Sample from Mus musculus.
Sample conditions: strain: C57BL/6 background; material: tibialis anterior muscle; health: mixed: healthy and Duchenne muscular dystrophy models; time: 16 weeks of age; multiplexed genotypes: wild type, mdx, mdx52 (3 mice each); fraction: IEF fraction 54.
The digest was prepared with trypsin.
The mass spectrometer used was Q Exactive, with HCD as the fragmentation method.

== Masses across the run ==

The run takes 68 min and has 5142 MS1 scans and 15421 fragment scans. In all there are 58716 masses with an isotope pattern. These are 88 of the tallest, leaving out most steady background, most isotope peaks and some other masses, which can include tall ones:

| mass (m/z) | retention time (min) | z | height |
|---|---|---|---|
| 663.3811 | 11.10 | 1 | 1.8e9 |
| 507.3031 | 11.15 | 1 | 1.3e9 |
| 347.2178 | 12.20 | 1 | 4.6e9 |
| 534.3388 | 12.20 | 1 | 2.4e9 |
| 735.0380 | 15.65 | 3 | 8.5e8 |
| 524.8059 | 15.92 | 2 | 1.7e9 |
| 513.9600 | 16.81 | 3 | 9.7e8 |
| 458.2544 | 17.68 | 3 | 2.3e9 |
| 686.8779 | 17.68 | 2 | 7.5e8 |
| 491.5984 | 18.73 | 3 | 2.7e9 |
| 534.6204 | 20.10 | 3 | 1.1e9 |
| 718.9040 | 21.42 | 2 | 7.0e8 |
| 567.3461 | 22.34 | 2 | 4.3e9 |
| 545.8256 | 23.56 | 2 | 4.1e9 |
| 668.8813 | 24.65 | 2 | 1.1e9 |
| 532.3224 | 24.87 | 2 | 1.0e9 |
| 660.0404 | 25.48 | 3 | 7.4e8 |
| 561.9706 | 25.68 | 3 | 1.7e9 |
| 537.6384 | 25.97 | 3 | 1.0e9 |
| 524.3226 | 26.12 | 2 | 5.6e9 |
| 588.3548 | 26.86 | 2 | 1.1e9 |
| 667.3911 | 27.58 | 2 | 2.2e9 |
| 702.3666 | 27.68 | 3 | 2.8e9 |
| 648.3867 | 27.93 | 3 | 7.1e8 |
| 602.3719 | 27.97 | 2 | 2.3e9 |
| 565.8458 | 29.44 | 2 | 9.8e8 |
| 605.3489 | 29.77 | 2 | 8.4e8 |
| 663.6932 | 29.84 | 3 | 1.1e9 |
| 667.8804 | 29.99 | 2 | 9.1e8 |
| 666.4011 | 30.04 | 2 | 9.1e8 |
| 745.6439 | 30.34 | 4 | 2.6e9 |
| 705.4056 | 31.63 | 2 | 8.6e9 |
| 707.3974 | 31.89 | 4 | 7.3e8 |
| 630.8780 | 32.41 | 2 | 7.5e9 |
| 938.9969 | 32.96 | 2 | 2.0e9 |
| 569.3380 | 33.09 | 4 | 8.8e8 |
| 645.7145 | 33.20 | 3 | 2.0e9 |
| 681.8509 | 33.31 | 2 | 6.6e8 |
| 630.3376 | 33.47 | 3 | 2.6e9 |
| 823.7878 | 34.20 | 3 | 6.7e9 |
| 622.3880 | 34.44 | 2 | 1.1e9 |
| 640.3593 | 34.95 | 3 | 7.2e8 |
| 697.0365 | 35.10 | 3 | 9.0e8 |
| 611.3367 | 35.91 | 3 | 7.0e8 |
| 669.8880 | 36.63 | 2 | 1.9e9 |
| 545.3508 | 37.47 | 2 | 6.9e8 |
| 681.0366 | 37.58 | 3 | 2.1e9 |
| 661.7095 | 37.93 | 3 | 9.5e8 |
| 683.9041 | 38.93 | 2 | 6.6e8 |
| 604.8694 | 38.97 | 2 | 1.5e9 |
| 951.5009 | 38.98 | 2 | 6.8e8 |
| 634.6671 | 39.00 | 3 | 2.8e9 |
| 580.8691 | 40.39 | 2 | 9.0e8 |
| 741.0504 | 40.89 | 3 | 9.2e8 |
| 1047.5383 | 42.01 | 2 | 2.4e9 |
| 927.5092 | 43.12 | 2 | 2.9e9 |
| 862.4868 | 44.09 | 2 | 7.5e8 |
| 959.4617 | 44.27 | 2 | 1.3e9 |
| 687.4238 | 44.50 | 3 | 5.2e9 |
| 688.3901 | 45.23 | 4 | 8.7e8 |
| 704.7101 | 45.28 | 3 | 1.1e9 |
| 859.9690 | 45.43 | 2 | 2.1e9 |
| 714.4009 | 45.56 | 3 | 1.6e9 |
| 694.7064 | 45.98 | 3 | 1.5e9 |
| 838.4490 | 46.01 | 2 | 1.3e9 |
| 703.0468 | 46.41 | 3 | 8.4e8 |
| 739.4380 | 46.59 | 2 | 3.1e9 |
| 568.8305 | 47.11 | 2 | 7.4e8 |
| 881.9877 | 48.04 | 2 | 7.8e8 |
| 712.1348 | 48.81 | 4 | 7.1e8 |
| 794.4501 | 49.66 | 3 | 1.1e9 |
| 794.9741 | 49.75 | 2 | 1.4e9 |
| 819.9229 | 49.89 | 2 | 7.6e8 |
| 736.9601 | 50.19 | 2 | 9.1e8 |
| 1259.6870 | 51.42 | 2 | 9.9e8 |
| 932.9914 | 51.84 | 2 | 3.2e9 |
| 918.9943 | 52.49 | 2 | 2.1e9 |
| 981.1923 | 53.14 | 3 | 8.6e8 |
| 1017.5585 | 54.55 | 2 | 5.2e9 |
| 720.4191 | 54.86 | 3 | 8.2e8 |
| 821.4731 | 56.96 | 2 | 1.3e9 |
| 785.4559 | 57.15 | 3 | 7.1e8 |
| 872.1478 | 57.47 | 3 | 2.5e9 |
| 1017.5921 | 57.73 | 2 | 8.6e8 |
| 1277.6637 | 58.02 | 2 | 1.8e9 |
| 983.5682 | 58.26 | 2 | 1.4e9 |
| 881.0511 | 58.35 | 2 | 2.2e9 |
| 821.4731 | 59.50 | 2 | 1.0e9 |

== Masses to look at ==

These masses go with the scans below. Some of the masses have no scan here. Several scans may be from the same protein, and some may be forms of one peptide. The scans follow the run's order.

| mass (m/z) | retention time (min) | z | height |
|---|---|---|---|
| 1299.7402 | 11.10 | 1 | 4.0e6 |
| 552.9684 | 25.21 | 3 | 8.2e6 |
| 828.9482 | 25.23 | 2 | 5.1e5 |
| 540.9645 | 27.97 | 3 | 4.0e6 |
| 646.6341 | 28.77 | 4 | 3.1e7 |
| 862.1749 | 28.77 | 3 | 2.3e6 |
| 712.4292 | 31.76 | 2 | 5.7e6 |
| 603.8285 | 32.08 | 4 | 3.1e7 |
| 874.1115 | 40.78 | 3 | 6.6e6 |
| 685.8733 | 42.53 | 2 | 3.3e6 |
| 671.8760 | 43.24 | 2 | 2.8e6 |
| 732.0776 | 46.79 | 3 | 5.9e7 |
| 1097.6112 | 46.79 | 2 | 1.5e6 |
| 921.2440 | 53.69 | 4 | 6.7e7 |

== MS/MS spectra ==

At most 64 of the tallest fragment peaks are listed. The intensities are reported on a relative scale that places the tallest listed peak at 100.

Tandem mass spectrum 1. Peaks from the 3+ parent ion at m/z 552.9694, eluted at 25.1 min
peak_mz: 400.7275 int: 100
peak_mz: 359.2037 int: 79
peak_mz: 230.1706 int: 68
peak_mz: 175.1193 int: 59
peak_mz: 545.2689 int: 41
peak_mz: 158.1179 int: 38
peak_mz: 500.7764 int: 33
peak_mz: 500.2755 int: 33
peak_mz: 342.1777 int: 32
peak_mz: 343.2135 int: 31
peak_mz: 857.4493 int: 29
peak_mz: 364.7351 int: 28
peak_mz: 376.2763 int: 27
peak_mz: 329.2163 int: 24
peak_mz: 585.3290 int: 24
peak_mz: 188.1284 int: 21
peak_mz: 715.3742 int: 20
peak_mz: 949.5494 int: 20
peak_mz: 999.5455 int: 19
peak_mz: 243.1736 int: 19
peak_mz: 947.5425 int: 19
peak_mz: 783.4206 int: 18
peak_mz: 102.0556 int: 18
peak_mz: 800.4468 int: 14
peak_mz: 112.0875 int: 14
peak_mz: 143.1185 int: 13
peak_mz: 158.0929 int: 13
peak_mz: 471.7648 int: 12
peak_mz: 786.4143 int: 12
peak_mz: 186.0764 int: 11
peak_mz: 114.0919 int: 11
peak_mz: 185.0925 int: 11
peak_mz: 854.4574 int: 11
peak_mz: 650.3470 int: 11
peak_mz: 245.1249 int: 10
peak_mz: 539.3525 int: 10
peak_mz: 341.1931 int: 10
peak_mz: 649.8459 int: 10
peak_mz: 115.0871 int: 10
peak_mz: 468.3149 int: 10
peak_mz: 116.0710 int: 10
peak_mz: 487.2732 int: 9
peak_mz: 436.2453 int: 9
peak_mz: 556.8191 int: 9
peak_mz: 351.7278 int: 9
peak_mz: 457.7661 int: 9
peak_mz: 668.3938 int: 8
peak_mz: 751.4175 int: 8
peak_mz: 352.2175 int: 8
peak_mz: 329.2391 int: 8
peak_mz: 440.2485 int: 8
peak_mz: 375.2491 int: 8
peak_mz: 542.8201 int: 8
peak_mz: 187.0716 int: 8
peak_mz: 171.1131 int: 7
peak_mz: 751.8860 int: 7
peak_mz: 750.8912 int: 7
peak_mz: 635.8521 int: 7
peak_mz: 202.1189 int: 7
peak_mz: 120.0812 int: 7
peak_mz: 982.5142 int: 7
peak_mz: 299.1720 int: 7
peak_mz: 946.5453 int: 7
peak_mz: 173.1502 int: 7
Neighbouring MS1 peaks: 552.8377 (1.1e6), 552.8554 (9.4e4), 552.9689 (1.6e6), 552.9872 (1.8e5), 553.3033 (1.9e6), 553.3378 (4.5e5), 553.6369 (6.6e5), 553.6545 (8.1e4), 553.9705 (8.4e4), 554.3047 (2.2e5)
Fragment annotation: 175.1193: y1+ +R | 359.2037: y3+ +PS | 545.2689: y5+ +GE | 715.3742: y7+ +GI | 786.4143: y8+ +A | 857.4493: y9+ +A | 329.2391: b1+ +(+229.16)-V | 243.1736: b2++ +R | 343.2135: b4++ +AE | 800.4468: b5+ +N(+0.98) | 400.7275: b5++ | 436.2453: b6++ +A | 471.7648: b7++ +A | 999.5455: b8+ +G | 500.2755: b8++ | 556.8191: b9++ +I | 585.3290: b10++ +G | 649.8459: b11++ +E | 158.0929: y1-NH3+ | 245.1249: y2-NH3+ | 341.1931: y3-H2O+ | 342.1777: y3-NH3+ | 468.3149: b2-NH3+ | 539.3525: b3-NH3+ | 668.3938: b4-NH3+ | 783.4206: b5-NH3+ | 854.4574: b6-NH3+ | 982.5142: b8-NH3+ | 143.1185: internal GI-CO | 171.1131: internal GI | 185.0925: internal PS | 187.0716: internal N(+0.98)A | 299.1720: internal AGIG | 102.0556: immonium E | 112.0875: immonium R-NH3 | 230.1706: tag ion | 500.7764: b8++ iso1 | 650.3470: b11++ iso1
Peptide call: (+229.16)-VRAEN(+0.98)AAGIGEPSR - almost certain, 99%

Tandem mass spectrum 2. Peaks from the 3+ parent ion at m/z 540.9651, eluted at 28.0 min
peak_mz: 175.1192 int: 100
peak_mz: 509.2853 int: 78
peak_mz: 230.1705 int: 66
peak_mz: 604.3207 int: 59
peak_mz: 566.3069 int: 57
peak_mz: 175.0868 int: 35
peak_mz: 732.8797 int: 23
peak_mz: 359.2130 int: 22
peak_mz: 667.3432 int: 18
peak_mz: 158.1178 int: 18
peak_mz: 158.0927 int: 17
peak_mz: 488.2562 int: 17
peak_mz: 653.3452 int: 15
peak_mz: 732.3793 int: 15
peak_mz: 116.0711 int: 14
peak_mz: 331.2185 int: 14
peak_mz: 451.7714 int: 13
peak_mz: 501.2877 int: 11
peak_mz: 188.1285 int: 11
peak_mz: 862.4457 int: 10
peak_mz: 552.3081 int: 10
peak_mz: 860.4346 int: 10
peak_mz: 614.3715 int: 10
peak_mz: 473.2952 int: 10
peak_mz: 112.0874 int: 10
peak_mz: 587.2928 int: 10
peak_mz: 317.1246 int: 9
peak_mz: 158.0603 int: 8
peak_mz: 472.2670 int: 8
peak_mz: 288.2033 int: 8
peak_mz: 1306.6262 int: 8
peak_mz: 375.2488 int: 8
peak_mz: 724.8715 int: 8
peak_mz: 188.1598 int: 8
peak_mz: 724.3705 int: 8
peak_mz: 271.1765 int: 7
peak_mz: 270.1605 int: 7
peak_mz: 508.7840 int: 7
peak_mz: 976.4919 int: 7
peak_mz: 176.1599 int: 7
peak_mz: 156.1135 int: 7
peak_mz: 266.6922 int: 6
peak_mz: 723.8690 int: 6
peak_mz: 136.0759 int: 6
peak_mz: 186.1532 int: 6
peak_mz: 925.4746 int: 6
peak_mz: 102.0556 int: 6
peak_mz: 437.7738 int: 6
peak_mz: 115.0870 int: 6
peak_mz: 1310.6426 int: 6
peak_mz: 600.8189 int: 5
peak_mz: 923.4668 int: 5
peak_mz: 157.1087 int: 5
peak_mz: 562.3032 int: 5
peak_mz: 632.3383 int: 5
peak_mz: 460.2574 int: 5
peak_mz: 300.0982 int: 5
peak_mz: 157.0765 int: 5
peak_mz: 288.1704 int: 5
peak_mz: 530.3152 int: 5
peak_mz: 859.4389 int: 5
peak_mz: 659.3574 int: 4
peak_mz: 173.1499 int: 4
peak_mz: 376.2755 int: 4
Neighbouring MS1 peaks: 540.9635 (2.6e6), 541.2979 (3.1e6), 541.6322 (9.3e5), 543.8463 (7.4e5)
Fragment annotation: 175.1192: y1+ +R | 288.2033: y2+ +I | 604.3207: y4+ +NW(+15.99) | 359.2130: b1+ +(+229.16)-E | 488.2562: b2+ +E | 451.7714: b4++ +GK(+229.16) | 509.2853: b5++ +D | 566.3069: b6++ +N | 667.3432: b7++ +W(+15.99) | 157.1087: y1-H2O+ | 158.0927: y1-NH3+ | 271.1765: y2-NH3+ | 472.2670: y3-H2O+ | 587.2928: y4-NH3+ | 331.2185: a1+ | 460.2574: a2+ | 317.1246: internal NW(+15.99) | 473.2952: internal K(+229.16)D | 530.3152: internal GK(+229.16)D | 659.3574: internal EGK(+229.16)D | 102.0556: immonium E | 112.0874: immonium R-NH3 | 230.1705: tag ion
Peptide call: (+229.16)-EEGK(+229.16)DNW(+15.99)IR - highly likely, 90%

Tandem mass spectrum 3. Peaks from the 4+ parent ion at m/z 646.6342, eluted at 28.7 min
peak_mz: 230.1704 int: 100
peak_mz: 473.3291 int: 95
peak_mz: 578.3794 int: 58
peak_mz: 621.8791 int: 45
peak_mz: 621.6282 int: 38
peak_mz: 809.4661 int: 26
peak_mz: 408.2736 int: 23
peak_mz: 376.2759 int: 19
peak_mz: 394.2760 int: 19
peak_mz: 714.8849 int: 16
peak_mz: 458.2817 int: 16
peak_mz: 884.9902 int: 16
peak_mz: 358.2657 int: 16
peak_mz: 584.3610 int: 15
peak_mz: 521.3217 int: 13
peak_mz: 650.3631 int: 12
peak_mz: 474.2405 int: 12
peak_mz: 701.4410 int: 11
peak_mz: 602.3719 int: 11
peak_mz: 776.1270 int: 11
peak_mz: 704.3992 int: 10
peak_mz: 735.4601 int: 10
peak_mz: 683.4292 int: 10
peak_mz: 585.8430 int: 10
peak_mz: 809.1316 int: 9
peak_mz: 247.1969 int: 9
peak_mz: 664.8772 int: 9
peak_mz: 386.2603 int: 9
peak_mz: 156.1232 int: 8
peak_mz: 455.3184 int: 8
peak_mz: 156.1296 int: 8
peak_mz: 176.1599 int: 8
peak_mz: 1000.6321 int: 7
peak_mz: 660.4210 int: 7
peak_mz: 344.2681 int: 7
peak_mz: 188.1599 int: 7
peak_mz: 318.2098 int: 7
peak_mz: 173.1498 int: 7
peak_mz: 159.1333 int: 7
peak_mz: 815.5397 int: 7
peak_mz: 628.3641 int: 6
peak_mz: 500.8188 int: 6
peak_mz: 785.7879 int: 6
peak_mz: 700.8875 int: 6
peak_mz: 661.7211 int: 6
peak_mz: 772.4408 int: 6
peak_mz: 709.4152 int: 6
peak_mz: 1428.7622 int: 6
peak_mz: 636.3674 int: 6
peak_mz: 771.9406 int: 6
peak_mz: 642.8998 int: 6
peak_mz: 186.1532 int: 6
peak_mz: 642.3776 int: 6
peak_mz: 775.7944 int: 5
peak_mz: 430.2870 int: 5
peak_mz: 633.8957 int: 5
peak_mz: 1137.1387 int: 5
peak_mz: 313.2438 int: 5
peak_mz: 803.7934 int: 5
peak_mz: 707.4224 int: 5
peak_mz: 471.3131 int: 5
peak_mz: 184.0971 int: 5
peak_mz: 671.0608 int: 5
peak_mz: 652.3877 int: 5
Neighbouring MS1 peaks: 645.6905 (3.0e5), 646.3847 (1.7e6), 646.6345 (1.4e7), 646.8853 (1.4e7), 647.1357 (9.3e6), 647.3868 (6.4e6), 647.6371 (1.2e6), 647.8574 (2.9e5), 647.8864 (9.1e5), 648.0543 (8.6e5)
Fragment annotation: 376.2759: y1+ +K(+229.16) | 473.3291: y2+ +P | 602.3719: y3+ +E | 701.4410: y4+ +V | 578.3794: y6++ +PK(+229.16) | 642.8998: y7++ +E | 707.4224: y8++ +E | 771.9406: y9++ +E | 884.9902: y11++ +PE | 709.4152: y12+++ +K(+229.16) | 458.2817: b1+ +(+229.16)-K(+100.02) | 815.5397: b2+ +K(+229.16) | 408.2736: b2++ | 521.3217: b4++ +PE | 585.8430: b5++ +E | 650.3631: b6++ +E | 1428.7622: b7+ +E | 714.8849: b7++ | 628.3641: b9+++ +PK(+229.16) | 704.3992: b11+++ +VE | 358.2657: y1-H2O+ | 455.3184: y2-H2O+ | 584.3610: y3-H2O+ | 683.4292: y4-H2O+ | 633.8957: y7-H2O++ | 430.2870: a1+ | 642.3776: parent-NH3++++ | 230.1704: tag ion | 772.4408: y9++ iso1
Peptide call: (+229.16)-K(+100.02)K(+229.16)PEEEEPK(+229.16)VEPK(+229.16) - highly likely, 90%

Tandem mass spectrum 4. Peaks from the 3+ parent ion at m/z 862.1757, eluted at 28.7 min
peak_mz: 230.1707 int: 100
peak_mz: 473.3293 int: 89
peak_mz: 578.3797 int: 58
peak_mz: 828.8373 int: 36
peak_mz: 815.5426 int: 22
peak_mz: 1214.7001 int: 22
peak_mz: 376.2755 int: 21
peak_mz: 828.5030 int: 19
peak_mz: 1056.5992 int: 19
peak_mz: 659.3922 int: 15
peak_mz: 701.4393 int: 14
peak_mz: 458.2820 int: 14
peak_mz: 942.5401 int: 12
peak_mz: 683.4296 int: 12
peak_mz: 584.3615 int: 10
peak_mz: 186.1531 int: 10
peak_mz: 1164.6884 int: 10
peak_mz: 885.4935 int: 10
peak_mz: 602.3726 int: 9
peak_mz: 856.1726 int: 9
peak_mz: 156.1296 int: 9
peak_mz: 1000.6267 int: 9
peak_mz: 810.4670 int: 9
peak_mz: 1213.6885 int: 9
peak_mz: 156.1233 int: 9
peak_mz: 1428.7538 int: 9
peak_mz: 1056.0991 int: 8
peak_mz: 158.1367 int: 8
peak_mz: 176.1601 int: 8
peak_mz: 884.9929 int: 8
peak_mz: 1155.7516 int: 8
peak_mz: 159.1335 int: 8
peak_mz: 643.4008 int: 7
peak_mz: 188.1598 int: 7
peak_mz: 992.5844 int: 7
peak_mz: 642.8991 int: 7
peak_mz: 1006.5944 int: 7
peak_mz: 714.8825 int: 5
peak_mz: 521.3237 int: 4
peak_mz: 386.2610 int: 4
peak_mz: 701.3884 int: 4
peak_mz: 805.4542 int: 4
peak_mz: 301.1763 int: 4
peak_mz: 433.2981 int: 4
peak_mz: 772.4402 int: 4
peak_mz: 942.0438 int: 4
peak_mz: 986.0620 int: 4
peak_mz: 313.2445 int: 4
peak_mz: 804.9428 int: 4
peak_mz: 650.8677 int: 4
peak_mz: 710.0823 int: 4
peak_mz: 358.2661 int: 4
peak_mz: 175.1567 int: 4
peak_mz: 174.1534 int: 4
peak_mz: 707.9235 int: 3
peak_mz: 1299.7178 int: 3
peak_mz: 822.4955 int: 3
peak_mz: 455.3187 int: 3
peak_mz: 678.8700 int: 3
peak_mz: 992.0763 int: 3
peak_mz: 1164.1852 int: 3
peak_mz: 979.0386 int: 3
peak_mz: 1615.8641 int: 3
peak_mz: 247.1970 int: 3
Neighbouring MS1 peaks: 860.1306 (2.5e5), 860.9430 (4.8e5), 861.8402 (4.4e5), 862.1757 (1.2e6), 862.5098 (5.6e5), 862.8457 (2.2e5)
Fragment annotation: 376.2755: y1+ +K(+229.16) | 473.3293: y2+ +P | 602.3726: y3+ +E | 701.4393: y4+ +V | 1155.7516: y6+ +PK(+229.16) | 578.3797: y6++ | 642.8991: y7++ +E | 884.9929: y11++ | 458.2820: b1+ +(+229.16)-K(+100.02) | 815.5426: b2+ +K(+229.16) | 521.3237: b4++ +PE | 1299.7178: b6+ +EE | 1428.7538: b7+ +E | 714.8825: b7++ | 942.0438: b9++ +PK(+229.16) | 1056.0991: b11++ +VE | 358.2661: y1-H2O+ | 455.3187: y2-H2O+ | 584.3615: y3-H2O+ | 683.4296: y4-H2O+ | 856.1726: parent-NH3+++ | 230.1707: tag ion | 643.4008: y7++ iso1 | 885.4935: y11++ iso1 | 942.5401: b9++ iso1 | 1056.5992: b11++ iso1
Peptide call: (+229.16)-K(+100.02)K(+229.16)PEEEEPK(+229.16)VEPK(+229.16) picked at isotope +1 - highly likely, 90%

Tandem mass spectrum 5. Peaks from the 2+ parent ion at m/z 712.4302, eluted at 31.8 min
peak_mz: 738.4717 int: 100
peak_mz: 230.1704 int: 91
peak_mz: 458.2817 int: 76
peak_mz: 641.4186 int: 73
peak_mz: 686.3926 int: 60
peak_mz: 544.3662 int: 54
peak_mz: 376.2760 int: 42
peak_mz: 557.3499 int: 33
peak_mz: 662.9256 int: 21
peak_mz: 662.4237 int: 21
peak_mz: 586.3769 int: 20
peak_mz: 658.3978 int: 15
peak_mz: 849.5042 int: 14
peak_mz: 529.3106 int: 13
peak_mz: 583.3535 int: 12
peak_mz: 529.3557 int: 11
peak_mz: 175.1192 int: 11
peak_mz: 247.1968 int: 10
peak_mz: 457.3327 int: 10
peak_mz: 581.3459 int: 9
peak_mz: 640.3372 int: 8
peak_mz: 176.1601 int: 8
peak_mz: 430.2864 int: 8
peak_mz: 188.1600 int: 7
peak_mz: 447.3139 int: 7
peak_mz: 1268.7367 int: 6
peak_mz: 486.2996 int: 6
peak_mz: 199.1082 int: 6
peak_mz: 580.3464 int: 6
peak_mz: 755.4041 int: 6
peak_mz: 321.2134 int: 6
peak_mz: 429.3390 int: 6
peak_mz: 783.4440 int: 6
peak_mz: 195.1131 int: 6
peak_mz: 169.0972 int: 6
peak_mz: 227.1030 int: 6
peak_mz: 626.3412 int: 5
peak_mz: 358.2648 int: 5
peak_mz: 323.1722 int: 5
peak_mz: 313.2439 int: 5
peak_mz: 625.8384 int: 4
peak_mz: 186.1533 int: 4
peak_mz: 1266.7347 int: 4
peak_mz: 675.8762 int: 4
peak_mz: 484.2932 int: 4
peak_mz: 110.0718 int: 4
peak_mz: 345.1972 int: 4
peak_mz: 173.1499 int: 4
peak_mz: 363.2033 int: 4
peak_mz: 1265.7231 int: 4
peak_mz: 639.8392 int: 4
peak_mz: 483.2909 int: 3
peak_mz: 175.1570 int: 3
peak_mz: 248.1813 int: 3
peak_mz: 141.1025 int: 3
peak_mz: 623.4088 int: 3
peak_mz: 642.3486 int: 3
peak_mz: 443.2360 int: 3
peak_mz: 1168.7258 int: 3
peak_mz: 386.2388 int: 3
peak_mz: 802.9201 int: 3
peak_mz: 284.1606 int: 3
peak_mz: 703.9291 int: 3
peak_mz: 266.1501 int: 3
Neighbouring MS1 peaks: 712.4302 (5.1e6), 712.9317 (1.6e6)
Fragment annotation: 376.2760: y1+ +K(+229.16) | 447.3139: y2+ +A | 544.3662: y3+ +P | 641.4186: y4+ +P | 321.2134: y4++ | 738.4717: y5+ +P | 458.2817: b1+ +(+229.16)-K(+100.02) | 557.3499: b2+ +V | 686.3926: b3+ +E | 783.4440: b4+ +P | 358.2648: y1-H2O+ | 623.4088: y4-H2O+ | 849.5042: y6-H2O+ | 430.2864: a1+ | 529.3557: a2+ | 658.3978: a3+ | 141.1025: internal PA-CO | 169.0972: internal PA | 195.1131: internal PP | 199.1082: internal EP-CO | 227.1030: internal EP | 266.1501: internal PPA | 363.2033: internal PPPA | 230.1704: tag ion
Peptide call: (+229.16)-K(+100.02)VEPPPAK(+229.16) - highly likely, 90%

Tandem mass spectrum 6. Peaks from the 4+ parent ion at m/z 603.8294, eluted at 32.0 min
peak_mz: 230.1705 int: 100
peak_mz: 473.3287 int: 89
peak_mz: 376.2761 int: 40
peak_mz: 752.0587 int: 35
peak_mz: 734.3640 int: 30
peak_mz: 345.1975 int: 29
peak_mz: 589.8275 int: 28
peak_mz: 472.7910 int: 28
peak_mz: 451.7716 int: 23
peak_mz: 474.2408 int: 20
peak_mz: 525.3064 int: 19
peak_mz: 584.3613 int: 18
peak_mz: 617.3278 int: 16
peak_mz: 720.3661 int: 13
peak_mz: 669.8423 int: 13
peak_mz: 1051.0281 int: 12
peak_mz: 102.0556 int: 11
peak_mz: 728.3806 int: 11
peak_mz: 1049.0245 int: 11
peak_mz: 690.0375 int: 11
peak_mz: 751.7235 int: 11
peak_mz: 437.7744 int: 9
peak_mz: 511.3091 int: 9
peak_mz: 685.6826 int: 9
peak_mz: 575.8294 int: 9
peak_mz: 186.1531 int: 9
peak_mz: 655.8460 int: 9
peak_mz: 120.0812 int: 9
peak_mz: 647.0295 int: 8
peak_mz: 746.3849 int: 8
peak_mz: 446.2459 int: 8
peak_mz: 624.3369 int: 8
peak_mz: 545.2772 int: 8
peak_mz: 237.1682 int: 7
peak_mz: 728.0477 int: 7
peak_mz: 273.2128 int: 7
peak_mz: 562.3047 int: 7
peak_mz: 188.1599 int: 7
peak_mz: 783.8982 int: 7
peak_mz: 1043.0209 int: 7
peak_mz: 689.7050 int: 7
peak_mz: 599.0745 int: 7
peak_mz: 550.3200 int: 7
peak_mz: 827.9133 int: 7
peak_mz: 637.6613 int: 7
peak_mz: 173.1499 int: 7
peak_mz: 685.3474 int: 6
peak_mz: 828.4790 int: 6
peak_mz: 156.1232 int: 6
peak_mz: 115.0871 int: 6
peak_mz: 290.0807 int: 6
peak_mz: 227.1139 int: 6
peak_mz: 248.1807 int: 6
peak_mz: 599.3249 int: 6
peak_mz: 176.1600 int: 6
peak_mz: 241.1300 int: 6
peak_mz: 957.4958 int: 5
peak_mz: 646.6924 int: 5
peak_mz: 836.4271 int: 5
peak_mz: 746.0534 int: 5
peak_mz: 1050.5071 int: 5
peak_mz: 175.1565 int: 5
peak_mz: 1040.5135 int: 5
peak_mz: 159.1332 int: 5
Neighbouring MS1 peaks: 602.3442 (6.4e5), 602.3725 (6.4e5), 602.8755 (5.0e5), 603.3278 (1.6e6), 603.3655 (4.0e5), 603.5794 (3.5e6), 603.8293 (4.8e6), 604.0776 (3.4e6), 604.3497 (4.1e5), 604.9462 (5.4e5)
Fragment annotation: 376.2761: y1+ +K(+229.16) | 473.3287: y2+ +P | 237.1682: y2++ | 472.7910: y6++ | 617.3278: y8++ +C(+57.02)E | 646.6924: y12+++ | 689.7050: y13+++ +E | 345.1975: b1+ +(+229.16)-D | 474.2408: b2+ +E | 545.2772: b3+ +A | 451.7716: b4++ +K(+229.16) | 525.3064: b5++ +F | 589.8275: b6++ +E | 669.8423: b7++ +C(+57.02) | 734.3640: b8++ +E | 783.8982: b9++ +V | 584.3613: y3-H2O+ | 828.4790: y5-NH3+ | 746.3849: y10-H2O++ | 446.2459: a2+ | 599.0745: parent-H2O++++ | 599.3249: parent-NH3++++ | 290.0807: internal EC(+57.02) | 102.0556: immonium E | 120.0812: immonium F | 230.1705: tag ion | 647.0295: y12+++ iso1 | 690.0375: y13+++ iso1
Peptide call: (+229.16)-DEAK(+229.16)FEC(+57.02)EVSREPK(+229.16) picked at isotope +1 - almost certain, 99%

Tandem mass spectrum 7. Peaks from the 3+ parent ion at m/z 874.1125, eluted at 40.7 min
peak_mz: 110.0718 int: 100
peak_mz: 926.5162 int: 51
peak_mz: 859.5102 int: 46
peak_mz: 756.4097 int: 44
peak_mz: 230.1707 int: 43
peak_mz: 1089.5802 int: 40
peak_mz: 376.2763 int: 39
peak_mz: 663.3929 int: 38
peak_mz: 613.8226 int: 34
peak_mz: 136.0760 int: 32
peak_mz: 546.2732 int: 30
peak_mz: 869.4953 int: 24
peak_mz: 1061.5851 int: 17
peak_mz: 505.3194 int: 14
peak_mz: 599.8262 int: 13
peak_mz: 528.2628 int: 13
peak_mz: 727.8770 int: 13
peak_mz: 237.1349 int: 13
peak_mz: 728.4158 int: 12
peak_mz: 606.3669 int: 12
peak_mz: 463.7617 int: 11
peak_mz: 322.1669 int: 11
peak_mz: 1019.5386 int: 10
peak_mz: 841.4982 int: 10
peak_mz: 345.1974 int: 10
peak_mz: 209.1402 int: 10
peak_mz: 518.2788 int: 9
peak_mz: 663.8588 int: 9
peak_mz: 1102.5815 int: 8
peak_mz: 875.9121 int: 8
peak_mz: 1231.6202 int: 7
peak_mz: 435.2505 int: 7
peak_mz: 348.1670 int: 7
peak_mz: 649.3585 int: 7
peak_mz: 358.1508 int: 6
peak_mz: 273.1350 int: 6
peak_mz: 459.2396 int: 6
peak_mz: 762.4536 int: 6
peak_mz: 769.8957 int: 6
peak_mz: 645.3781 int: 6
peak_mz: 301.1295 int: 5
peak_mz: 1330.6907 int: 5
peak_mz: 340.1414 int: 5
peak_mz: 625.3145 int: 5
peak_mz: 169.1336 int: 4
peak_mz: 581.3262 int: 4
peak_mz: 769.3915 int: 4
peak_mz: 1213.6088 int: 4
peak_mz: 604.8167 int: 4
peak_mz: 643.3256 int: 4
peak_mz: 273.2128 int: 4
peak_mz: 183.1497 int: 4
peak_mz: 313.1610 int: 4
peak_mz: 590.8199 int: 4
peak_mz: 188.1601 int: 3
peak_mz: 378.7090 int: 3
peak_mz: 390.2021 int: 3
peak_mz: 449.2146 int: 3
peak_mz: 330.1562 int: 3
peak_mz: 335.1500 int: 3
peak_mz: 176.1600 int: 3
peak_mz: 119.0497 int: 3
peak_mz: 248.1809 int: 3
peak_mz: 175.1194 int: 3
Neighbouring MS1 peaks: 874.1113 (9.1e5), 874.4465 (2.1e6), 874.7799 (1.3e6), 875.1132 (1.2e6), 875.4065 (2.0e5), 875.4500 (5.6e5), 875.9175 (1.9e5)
Fragment annotation: 376.2763: y1+ +K(+229.16) | 505.3194: y2+ +E | 606.3669: y3+ +T | 663.3929: y4+ +G | 762.4536: y5+ +V | 859.5102: y6+ +P | 1019.5386: y7+ +C(+57.02) | 345.1974: b1+ +(+229.16)-N(+0.98) | 459.2396: b3+ +GG | 546.2732: b4+ +S | 643.3256: b5+ +P | 756.4097: b6+ +I | 869.4953: b7+ +I | 926.5162: b8+ +G | 1089.5802: b9+ +Y | 613.8226: b10++ +H | 727.8770: b12++ +VE | 645.3781: y4-H2O+ | 841.4982: y6-H2O+ | 1102.5815: y8-CH4SO+ | 1231.6202: y9-CH4SO+ | 1330.6907: y10-CH4SO+ | 528.2628: b4-H2O+ | 625.3145: b5-H2O+ | 604.8167: b10-H2O++ | 518.2788: a4+ | 728.4158: a6+ | 1061.5851: a9+ | 209.1402: internal HV-CO | 237.1349: internal HV | 273.1350: internal YH-CO | 301.1295: internal YH | 358.1508: internal GYH | 110.0718: immonium H | 136.0760: immonium Y | 230.1707: tag ion
Peptide call: (+229.16)-N(+0.98)GGSPIIGYHVEM(+15.99)C(+57.02)PVGTEK(+229.16) - almost certain, 99%

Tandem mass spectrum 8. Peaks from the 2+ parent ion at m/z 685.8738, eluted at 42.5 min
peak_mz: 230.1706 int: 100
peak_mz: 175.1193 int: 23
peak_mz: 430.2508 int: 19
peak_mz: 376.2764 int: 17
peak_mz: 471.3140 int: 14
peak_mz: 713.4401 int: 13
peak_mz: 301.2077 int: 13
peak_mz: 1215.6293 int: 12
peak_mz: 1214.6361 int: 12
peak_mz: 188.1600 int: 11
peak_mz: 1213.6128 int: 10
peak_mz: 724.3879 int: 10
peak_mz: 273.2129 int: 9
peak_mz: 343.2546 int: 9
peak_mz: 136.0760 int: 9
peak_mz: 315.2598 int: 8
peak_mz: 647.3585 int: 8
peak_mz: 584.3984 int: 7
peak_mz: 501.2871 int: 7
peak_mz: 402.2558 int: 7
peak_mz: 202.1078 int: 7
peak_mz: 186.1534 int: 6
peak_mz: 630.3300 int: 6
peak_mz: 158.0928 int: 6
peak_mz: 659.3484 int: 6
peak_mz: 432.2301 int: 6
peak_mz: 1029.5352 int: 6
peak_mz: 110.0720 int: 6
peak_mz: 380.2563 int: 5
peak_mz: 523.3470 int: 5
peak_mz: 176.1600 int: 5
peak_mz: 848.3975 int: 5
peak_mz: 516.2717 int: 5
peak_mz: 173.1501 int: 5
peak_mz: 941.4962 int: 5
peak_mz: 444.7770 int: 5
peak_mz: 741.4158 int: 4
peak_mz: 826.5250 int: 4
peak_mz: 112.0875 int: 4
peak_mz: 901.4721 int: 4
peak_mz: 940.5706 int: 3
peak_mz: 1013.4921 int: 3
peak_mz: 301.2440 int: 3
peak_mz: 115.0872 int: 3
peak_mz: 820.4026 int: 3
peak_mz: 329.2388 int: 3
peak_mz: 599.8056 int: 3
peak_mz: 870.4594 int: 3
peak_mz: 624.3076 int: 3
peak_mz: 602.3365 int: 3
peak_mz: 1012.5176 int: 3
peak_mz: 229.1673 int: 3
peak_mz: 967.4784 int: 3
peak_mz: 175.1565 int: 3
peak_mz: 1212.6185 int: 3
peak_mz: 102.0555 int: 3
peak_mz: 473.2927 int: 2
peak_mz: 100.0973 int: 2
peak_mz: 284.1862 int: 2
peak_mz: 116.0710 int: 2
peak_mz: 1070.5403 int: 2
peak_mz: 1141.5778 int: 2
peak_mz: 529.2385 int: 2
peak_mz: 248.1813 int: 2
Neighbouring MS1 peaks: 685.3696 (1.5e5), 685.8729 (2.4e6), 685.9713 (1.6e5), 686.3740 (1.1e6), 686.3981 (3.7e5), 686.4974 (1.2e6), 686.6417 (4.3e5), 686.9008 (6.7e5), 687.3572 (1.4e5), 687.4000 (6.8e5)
Fragment annotation: 376.2764: y1+ +K(+229.16) | 523.3470: y2+ +F | 741.4158: y3+ +W(+31.99) | 870.4594: y4+ +E | 941.4962: y5+ +A | 1070.5403: y6+ +E | 301.2077: b1+ +(+229.16)-A | 430.2508: b2+ +E | 501.2871: b3+ +A | 630.3300: b4+ +E | 848.3975: b5+ +W(+31.99) | 724.3879: y3-NH3+ | 273.2129: a1+ | 402.2558: a2+ | 473.2927: a3+ | 602.3365: a4+ | 820.4026: a5+ | 102.0555: immonium E | 230.1706: tag ion
Peptide call: (+229.16)-AEAEW(+31.99)FK(+229.16) - highly likely, 90%

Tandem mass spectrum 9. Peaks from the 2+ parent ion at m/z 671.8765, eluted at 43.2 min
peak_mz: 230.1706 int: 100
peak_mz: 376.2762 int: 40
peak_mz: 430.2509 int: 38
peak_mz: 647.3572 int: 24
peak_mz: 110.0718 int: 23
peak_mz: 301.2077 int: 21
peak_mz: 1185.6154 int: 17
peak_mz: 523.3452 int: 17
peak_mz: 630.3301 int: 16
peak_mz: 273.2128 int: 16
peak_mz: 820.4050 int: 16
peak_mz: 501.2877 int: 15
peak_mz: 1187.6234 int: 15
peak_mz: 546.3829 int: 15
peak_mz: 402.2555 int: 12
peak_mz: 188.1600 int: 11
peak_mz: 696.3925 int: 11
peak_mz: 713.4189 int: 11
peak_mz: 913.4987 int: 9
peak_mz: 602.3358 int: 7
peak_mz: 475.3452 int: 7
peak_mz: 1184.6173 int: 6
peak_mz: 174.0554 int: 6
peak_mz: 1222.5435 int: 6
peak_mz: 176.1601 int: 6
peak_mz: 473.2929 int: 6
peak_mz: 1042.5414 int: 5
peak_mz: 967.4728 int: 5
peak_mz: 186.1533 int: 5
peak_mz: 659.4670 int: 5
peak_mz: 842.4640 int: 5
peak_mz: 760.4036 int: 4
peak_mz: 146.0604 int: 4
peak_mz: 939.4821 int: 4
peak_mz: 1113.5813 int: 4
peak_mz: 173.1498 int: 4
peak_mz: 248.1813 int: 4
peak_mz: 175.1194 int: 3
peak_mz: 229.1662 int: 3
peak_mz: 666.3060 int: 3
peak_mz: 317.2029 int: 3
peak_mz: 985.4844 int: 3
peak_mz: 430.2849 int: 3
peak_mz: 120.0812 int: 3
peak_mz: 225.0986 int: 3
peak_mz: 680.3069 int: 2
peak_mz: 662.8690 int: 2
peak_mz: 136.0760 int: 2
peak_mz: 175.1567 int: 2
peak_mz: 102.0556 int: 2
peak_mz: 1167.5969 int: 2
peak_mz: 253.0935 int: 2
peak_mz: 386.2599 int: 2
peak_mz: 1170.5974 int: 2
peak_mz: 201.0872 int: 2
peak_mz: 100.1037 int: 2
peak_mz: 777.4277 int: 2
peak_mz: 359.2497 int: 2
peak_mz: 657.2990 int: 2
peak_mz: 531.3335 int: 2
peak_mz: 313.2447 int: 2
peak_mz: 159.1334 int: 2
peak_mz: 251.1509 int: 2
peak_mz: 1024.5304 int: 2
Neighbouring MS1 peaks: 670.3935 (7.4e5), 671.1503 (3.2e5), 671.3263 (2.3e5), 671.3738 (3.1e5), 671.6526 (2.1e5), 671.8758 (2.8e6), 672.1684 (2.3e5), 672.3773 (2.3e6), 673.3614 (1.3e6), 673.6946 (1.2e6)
Relative to scan 8, this peptide measures about 27.99 Da lighter. The peaks in common include that scan's b1+, b2+, b3+, b4+, y1+ and y2+. Shifted by that mass: scan 8's b5+ to 820.4050, y3+ to 713.4189, y4+ to 842.4640, y5+ to 913.4987, y6+ to 1042.5414.
Fragment annotation: 376.2762: y1+ +K(+229.16) | 523.3452: y2+ +F | 713.4189: y3+ +W(+3.99) | 842.4640: y4+ +E | 913.4987: y5+ +A | 1042.5414: y6+ +E | 301.2077: b1+ +(+229.16)-A | 430.2509: b2+ +E | 501.2877: b3+ +A | 630.3301: b4+ +E | 820.4050: b5+ +W(+3.99) | 967.4728: b6+ +F | 359.2497: y1-NH3+ | 696.3925: y3-NH3+ | 1024.5304: y6-H2O+ | 273.2128: a1+ | 402.2555: a2+ | 473.2929: a3+ | 602.3358: a4+ | 939.4821: a6+ | 662.8690: parent-H2O++ | 201.0872: internal EA | 102.0556: immonium E | 120.0812: immonium F | 230.1706: tag ion
Peptide call: (+229.16)-AEAEW(+3.99)FK(+229.16) - highly likely, 90%

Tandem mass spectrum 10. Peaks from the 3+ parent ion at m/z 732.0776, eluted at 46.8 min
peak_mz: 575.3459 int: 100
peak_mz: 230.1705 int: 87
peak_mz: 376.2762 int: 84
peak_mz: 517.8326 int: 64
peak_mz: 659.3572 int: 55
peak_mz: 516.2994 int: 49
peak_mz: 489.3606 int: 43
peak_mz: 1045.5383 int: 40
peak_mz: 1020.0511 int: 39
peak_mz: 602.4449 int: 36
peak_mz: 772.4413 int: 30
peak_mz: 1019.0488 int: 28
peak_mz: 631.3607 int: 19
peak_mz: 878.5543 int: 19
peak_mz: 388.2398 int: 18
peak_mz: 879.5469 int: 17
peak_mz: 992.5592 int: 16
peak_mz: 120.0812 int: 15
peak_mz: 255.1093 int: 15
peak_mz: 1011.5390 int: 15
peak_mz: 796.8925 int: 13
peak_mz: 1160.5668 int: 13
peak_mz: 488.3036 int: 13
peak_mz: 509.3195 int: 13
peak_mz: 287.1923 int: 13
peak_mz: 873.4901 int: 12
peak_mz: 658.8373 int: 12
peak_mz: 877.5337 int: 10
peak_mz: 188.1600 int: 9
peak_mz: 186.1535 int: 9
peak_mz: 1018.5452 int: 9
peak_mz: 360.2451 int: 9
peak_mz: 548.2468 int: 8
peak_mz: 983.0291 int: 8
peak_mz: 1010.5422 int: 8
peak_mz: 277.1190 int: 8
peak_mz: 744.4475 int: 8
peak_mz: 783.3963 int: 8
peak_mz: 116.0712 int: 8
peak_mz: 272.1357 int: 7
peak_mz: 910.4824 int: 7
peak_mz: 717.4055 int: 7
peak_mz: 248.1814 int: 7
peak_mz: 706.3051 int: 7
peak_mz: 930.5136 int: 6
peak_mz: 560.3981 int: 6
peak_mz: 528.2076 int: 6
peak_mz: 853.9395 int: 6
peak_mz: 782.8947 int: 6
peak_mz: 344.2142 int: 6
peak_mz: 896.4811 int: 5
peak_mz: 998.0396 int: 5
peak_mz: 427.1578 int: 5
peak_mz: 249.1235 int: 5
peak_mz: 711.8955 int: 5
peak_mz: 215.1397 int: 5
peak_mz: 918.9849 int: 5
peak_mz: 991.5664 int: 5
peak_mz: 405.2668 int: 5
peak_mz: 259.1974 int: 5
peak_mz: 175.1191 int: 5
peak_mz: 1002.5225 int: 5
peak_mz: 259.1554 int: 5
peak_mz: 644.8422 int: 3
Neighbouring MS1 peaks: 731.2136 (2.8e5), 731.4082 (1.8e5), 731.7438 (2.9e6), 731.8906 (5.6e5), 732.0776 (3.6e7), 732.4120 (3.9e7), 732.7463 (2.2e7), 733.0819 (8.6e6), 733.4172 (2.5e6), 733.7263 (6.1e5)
Fragment annotation: 376.2762: y1+ +K(+229.16) | 489.3606: y2+ +I | 602.4449: y3+ +L | 878.5543: y5+ +FE | 517.8326: y6++ +R | 575.3459: y7++ +D | 711.8955: y10++ +TGD | 287.1923: b1+ +(+229.16)-G | 388.2398: b2+ +T | 516.2994: b3+ +Q | 659.3572: b4+ +E(+14.02) | 772.4413: b5+ +I | 873.4901: b6+ +T | 930.5136: b7+ +G | 1045.5383: b8+ +D | 1160.5668: b9+ +D | 658.8373: b10++ +R | 796.8925: b12++ +FE | 509.3195: y6-NH3++ | 259.1974: a1+ | 360.2451: a2+ | 488.3036: a3+ | 631.3607: a4+ | 744.4475: a5+ | 215.1397: internal IT | 249.1235: internal FE-CO | 272.1357: internal DR | 277.1190: internal FE | 548.2468: internal DRFE | 120.0812: immonium F | 230.1705: tag ion
Peptide call: (+229.16)-GTQE(+14.02)ITGDDRFELIK(+229.16) - highly likely, 90%

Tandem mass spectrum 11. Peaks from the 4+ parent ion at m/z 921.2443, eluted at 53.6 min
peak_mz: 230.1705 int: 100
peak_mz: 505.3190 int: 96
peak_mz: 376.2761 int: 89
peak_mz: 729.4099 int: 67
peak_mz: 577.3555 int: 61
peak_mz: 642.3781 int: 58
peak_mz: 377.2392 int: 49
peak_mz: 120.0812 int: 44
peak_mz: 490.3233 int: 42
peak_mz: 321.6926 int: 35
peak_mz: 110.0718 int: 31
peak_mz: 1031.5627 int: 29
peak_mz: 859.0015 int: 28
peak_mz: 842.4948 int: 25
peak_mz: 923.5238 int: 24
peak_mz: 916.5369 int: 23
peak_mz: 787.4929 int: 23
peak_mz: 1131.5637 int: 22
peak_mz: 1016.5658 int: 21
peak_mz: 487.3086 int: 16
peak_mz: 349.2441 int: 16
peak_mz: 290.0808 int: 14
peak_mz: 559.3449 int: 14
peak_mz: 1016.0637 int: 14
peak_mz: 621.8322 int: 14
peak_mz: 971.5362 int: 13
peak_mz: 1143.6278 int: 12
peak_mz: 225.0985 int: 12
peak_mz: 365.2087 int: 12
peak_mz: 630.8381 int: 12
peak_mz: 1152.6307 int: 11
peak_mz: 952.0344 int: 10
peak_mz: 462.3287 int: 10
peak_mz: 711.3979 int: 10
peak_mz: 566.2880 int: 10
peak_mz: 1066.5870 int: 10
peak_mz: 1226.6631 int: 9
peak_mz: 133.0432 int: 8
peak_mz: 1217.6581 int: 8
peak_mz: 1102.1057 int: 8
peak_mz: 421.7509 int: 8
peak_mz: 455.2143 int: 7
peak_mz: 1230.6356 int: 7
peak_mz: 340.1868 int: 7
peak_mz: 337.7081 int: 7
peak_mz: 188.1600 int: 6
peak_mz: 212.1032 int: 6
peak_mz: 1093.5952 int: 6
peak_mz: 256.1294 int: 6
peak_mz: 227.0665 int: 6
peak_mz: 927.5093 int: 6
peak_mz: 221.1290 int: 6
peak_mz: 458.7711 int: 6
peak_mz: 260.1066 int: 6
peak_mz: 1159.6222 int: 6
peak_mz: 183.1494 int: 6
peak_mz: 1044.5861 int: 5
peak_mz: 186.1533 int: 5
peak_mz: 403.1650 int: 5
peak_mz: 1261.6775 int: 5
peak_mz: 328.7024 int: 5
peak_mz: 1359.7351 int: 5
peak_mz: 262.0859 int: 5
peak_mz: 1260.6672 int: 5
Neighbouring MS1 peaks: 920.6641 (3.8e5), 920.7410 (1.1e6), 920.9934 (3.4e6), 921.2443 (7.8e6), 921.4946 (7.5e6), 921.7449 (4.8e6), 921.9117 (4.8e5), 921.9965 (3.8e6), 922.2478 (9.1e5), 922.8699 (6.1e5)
Fragment annotation: 376.2761: y1+ +K(+229.16) | 505.3190: y2+ +E | 642.3781: y3+ +H | 321.6926: y3++ | 729.4099: y4+ +S | 365.2087: y4++ | 842.4948: y5+ +L | 421.7509: y5++ | 971.5362: y6+ +E | 1131.5637: y7+ +C(+57.02) | 566.2880: y7++ | 1230.6356: y8+ +V | 1261.6775: y18++ | 377.2392: b1+ +(+229.16)-F | 490.3233: b2+ +I | 577.3555: b3+ +S | 787.4929: b5+ +PL | 916.5369: b6+ +E | 1031.5627: b7+ +D | 1159.6222: b8+ +Q | 1260.6672: b9+ +T | 1359.7351: b10+ +V | 859.0015: b11++ +K(+229.16) | 923.5238: b12++ +E | 952.0344: b13++ +G | 1016.0637: b14++ +Q | 1066.5870: b15++ +T | 1102.1057: b16++ +A | 1152.6307: b17++ +T | 487.3086: y2-H2O+ | 711.3979: y4-H2O+ | 559.3449: b3-H2O+ | 1093.5952: b16-NH3++ | 1143.6278: b17-H2O++ | 1217.6581: b18-NH3++ | 349.2441: a1+ | 462.3287: a2+ | 225.0985: internal SH | 260.1066: internal VC(+57.02) | 262.0859: internal C(+57.02)E-CO | 290.0808: internal C(+57.02)E | 340.1868: internal PLE | 403.1650: internal C(+57.02)EL | 455.2143: internal PLED | 110.0718: immonium H | 120.0812: immonium F | 133.0432: immonium C(cam) | 230.1705: tag ion | 1016.5658: b14++ iso1
Peptide call: (+229.16)-FISPLEDQTVK(+229.16)EGQTATFVC(+57.02)ELSHEK(+229.16) picked at isotope +1 - almost certain, 99%

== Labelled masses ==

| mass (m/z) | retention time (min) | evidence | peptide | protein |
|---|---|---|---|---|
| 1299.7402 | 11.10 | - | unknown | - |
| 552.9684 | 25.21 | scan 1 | (+229.16)-VRAEN(+0.98)AAGIGEPSR | Ttn |
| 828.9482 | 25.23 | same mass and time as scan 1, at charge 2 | (+229.16)-VRAEN(+0.98)AAGIGEPSR | Ttn |
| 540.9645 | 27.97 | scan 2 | (+229.16)-EEGK(+229.16)DNW(+15.99)IR | Ttn |
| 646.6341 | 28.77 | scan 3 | (+229.16)-K(+100.02)K(+229.16)PEEEEPK(+229.16)VEPK(+229.16) | Ttn |
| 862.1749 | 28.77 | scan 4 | (+229.16)-K(+100.02)K(+229.16)PEEEEPK(+229.16)VEPK(+229.16) picked at isotope +1 | Ttn |
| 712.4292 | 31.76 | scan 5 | (+229.16)-K(+100.02)VEPPPAK(+229.16) | Ttn (or a close relative) |
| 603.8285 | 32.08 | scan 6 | (+229.16)-DEAK(+229.16)FEC(+57.02)EVSREPK(+229.16) picked at isotope +1 | Ttn |
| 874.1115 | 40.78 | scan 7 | (+229.16)-N(+0.98)GGSPIIGYHVEM(+15.99)C(+57.02)PVGTEK(+229.16) | Ttn |
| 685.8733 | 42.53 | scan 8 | (+229.16)-AEAEW(+31.99)FK(+229.16) | Ttn |
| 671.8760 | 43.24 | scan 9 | (+229.16)-AEAEW(+3.99)FK(+229.16) | Ttn |
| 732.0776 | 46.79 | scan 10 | (+229.16)-GTQE(+14.02)ITGDDRFELIK(+229.16) | Ttn |
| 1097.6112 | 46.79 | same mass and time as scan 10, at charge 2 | (+229.16)-GTQE(+14.02)ITGDDRFELIK(+229.16) | Ttn |
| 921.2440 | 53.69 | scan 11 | (+229.16)-FISPLEDQTVK(+229.16)EGQTATFVC(+57.02)ELSHEK(+229.16) picked at isotope +1 | Ttn |

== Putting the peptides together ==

- Scans 1, 2, 3, 4, 5, 6, 7, 8, 9, 10 and 11: 9 peptides of Titin (Ttn, A2ASS6). These scans cover residues 10928-10935, 12746-12758, 13365-13390, 13644-13657, 13664-13678, 14818-14824, 15121-15129, 16100-16119 and 16443-16456 of its 35213 residues. 1 of the peptides could also come from a close relative.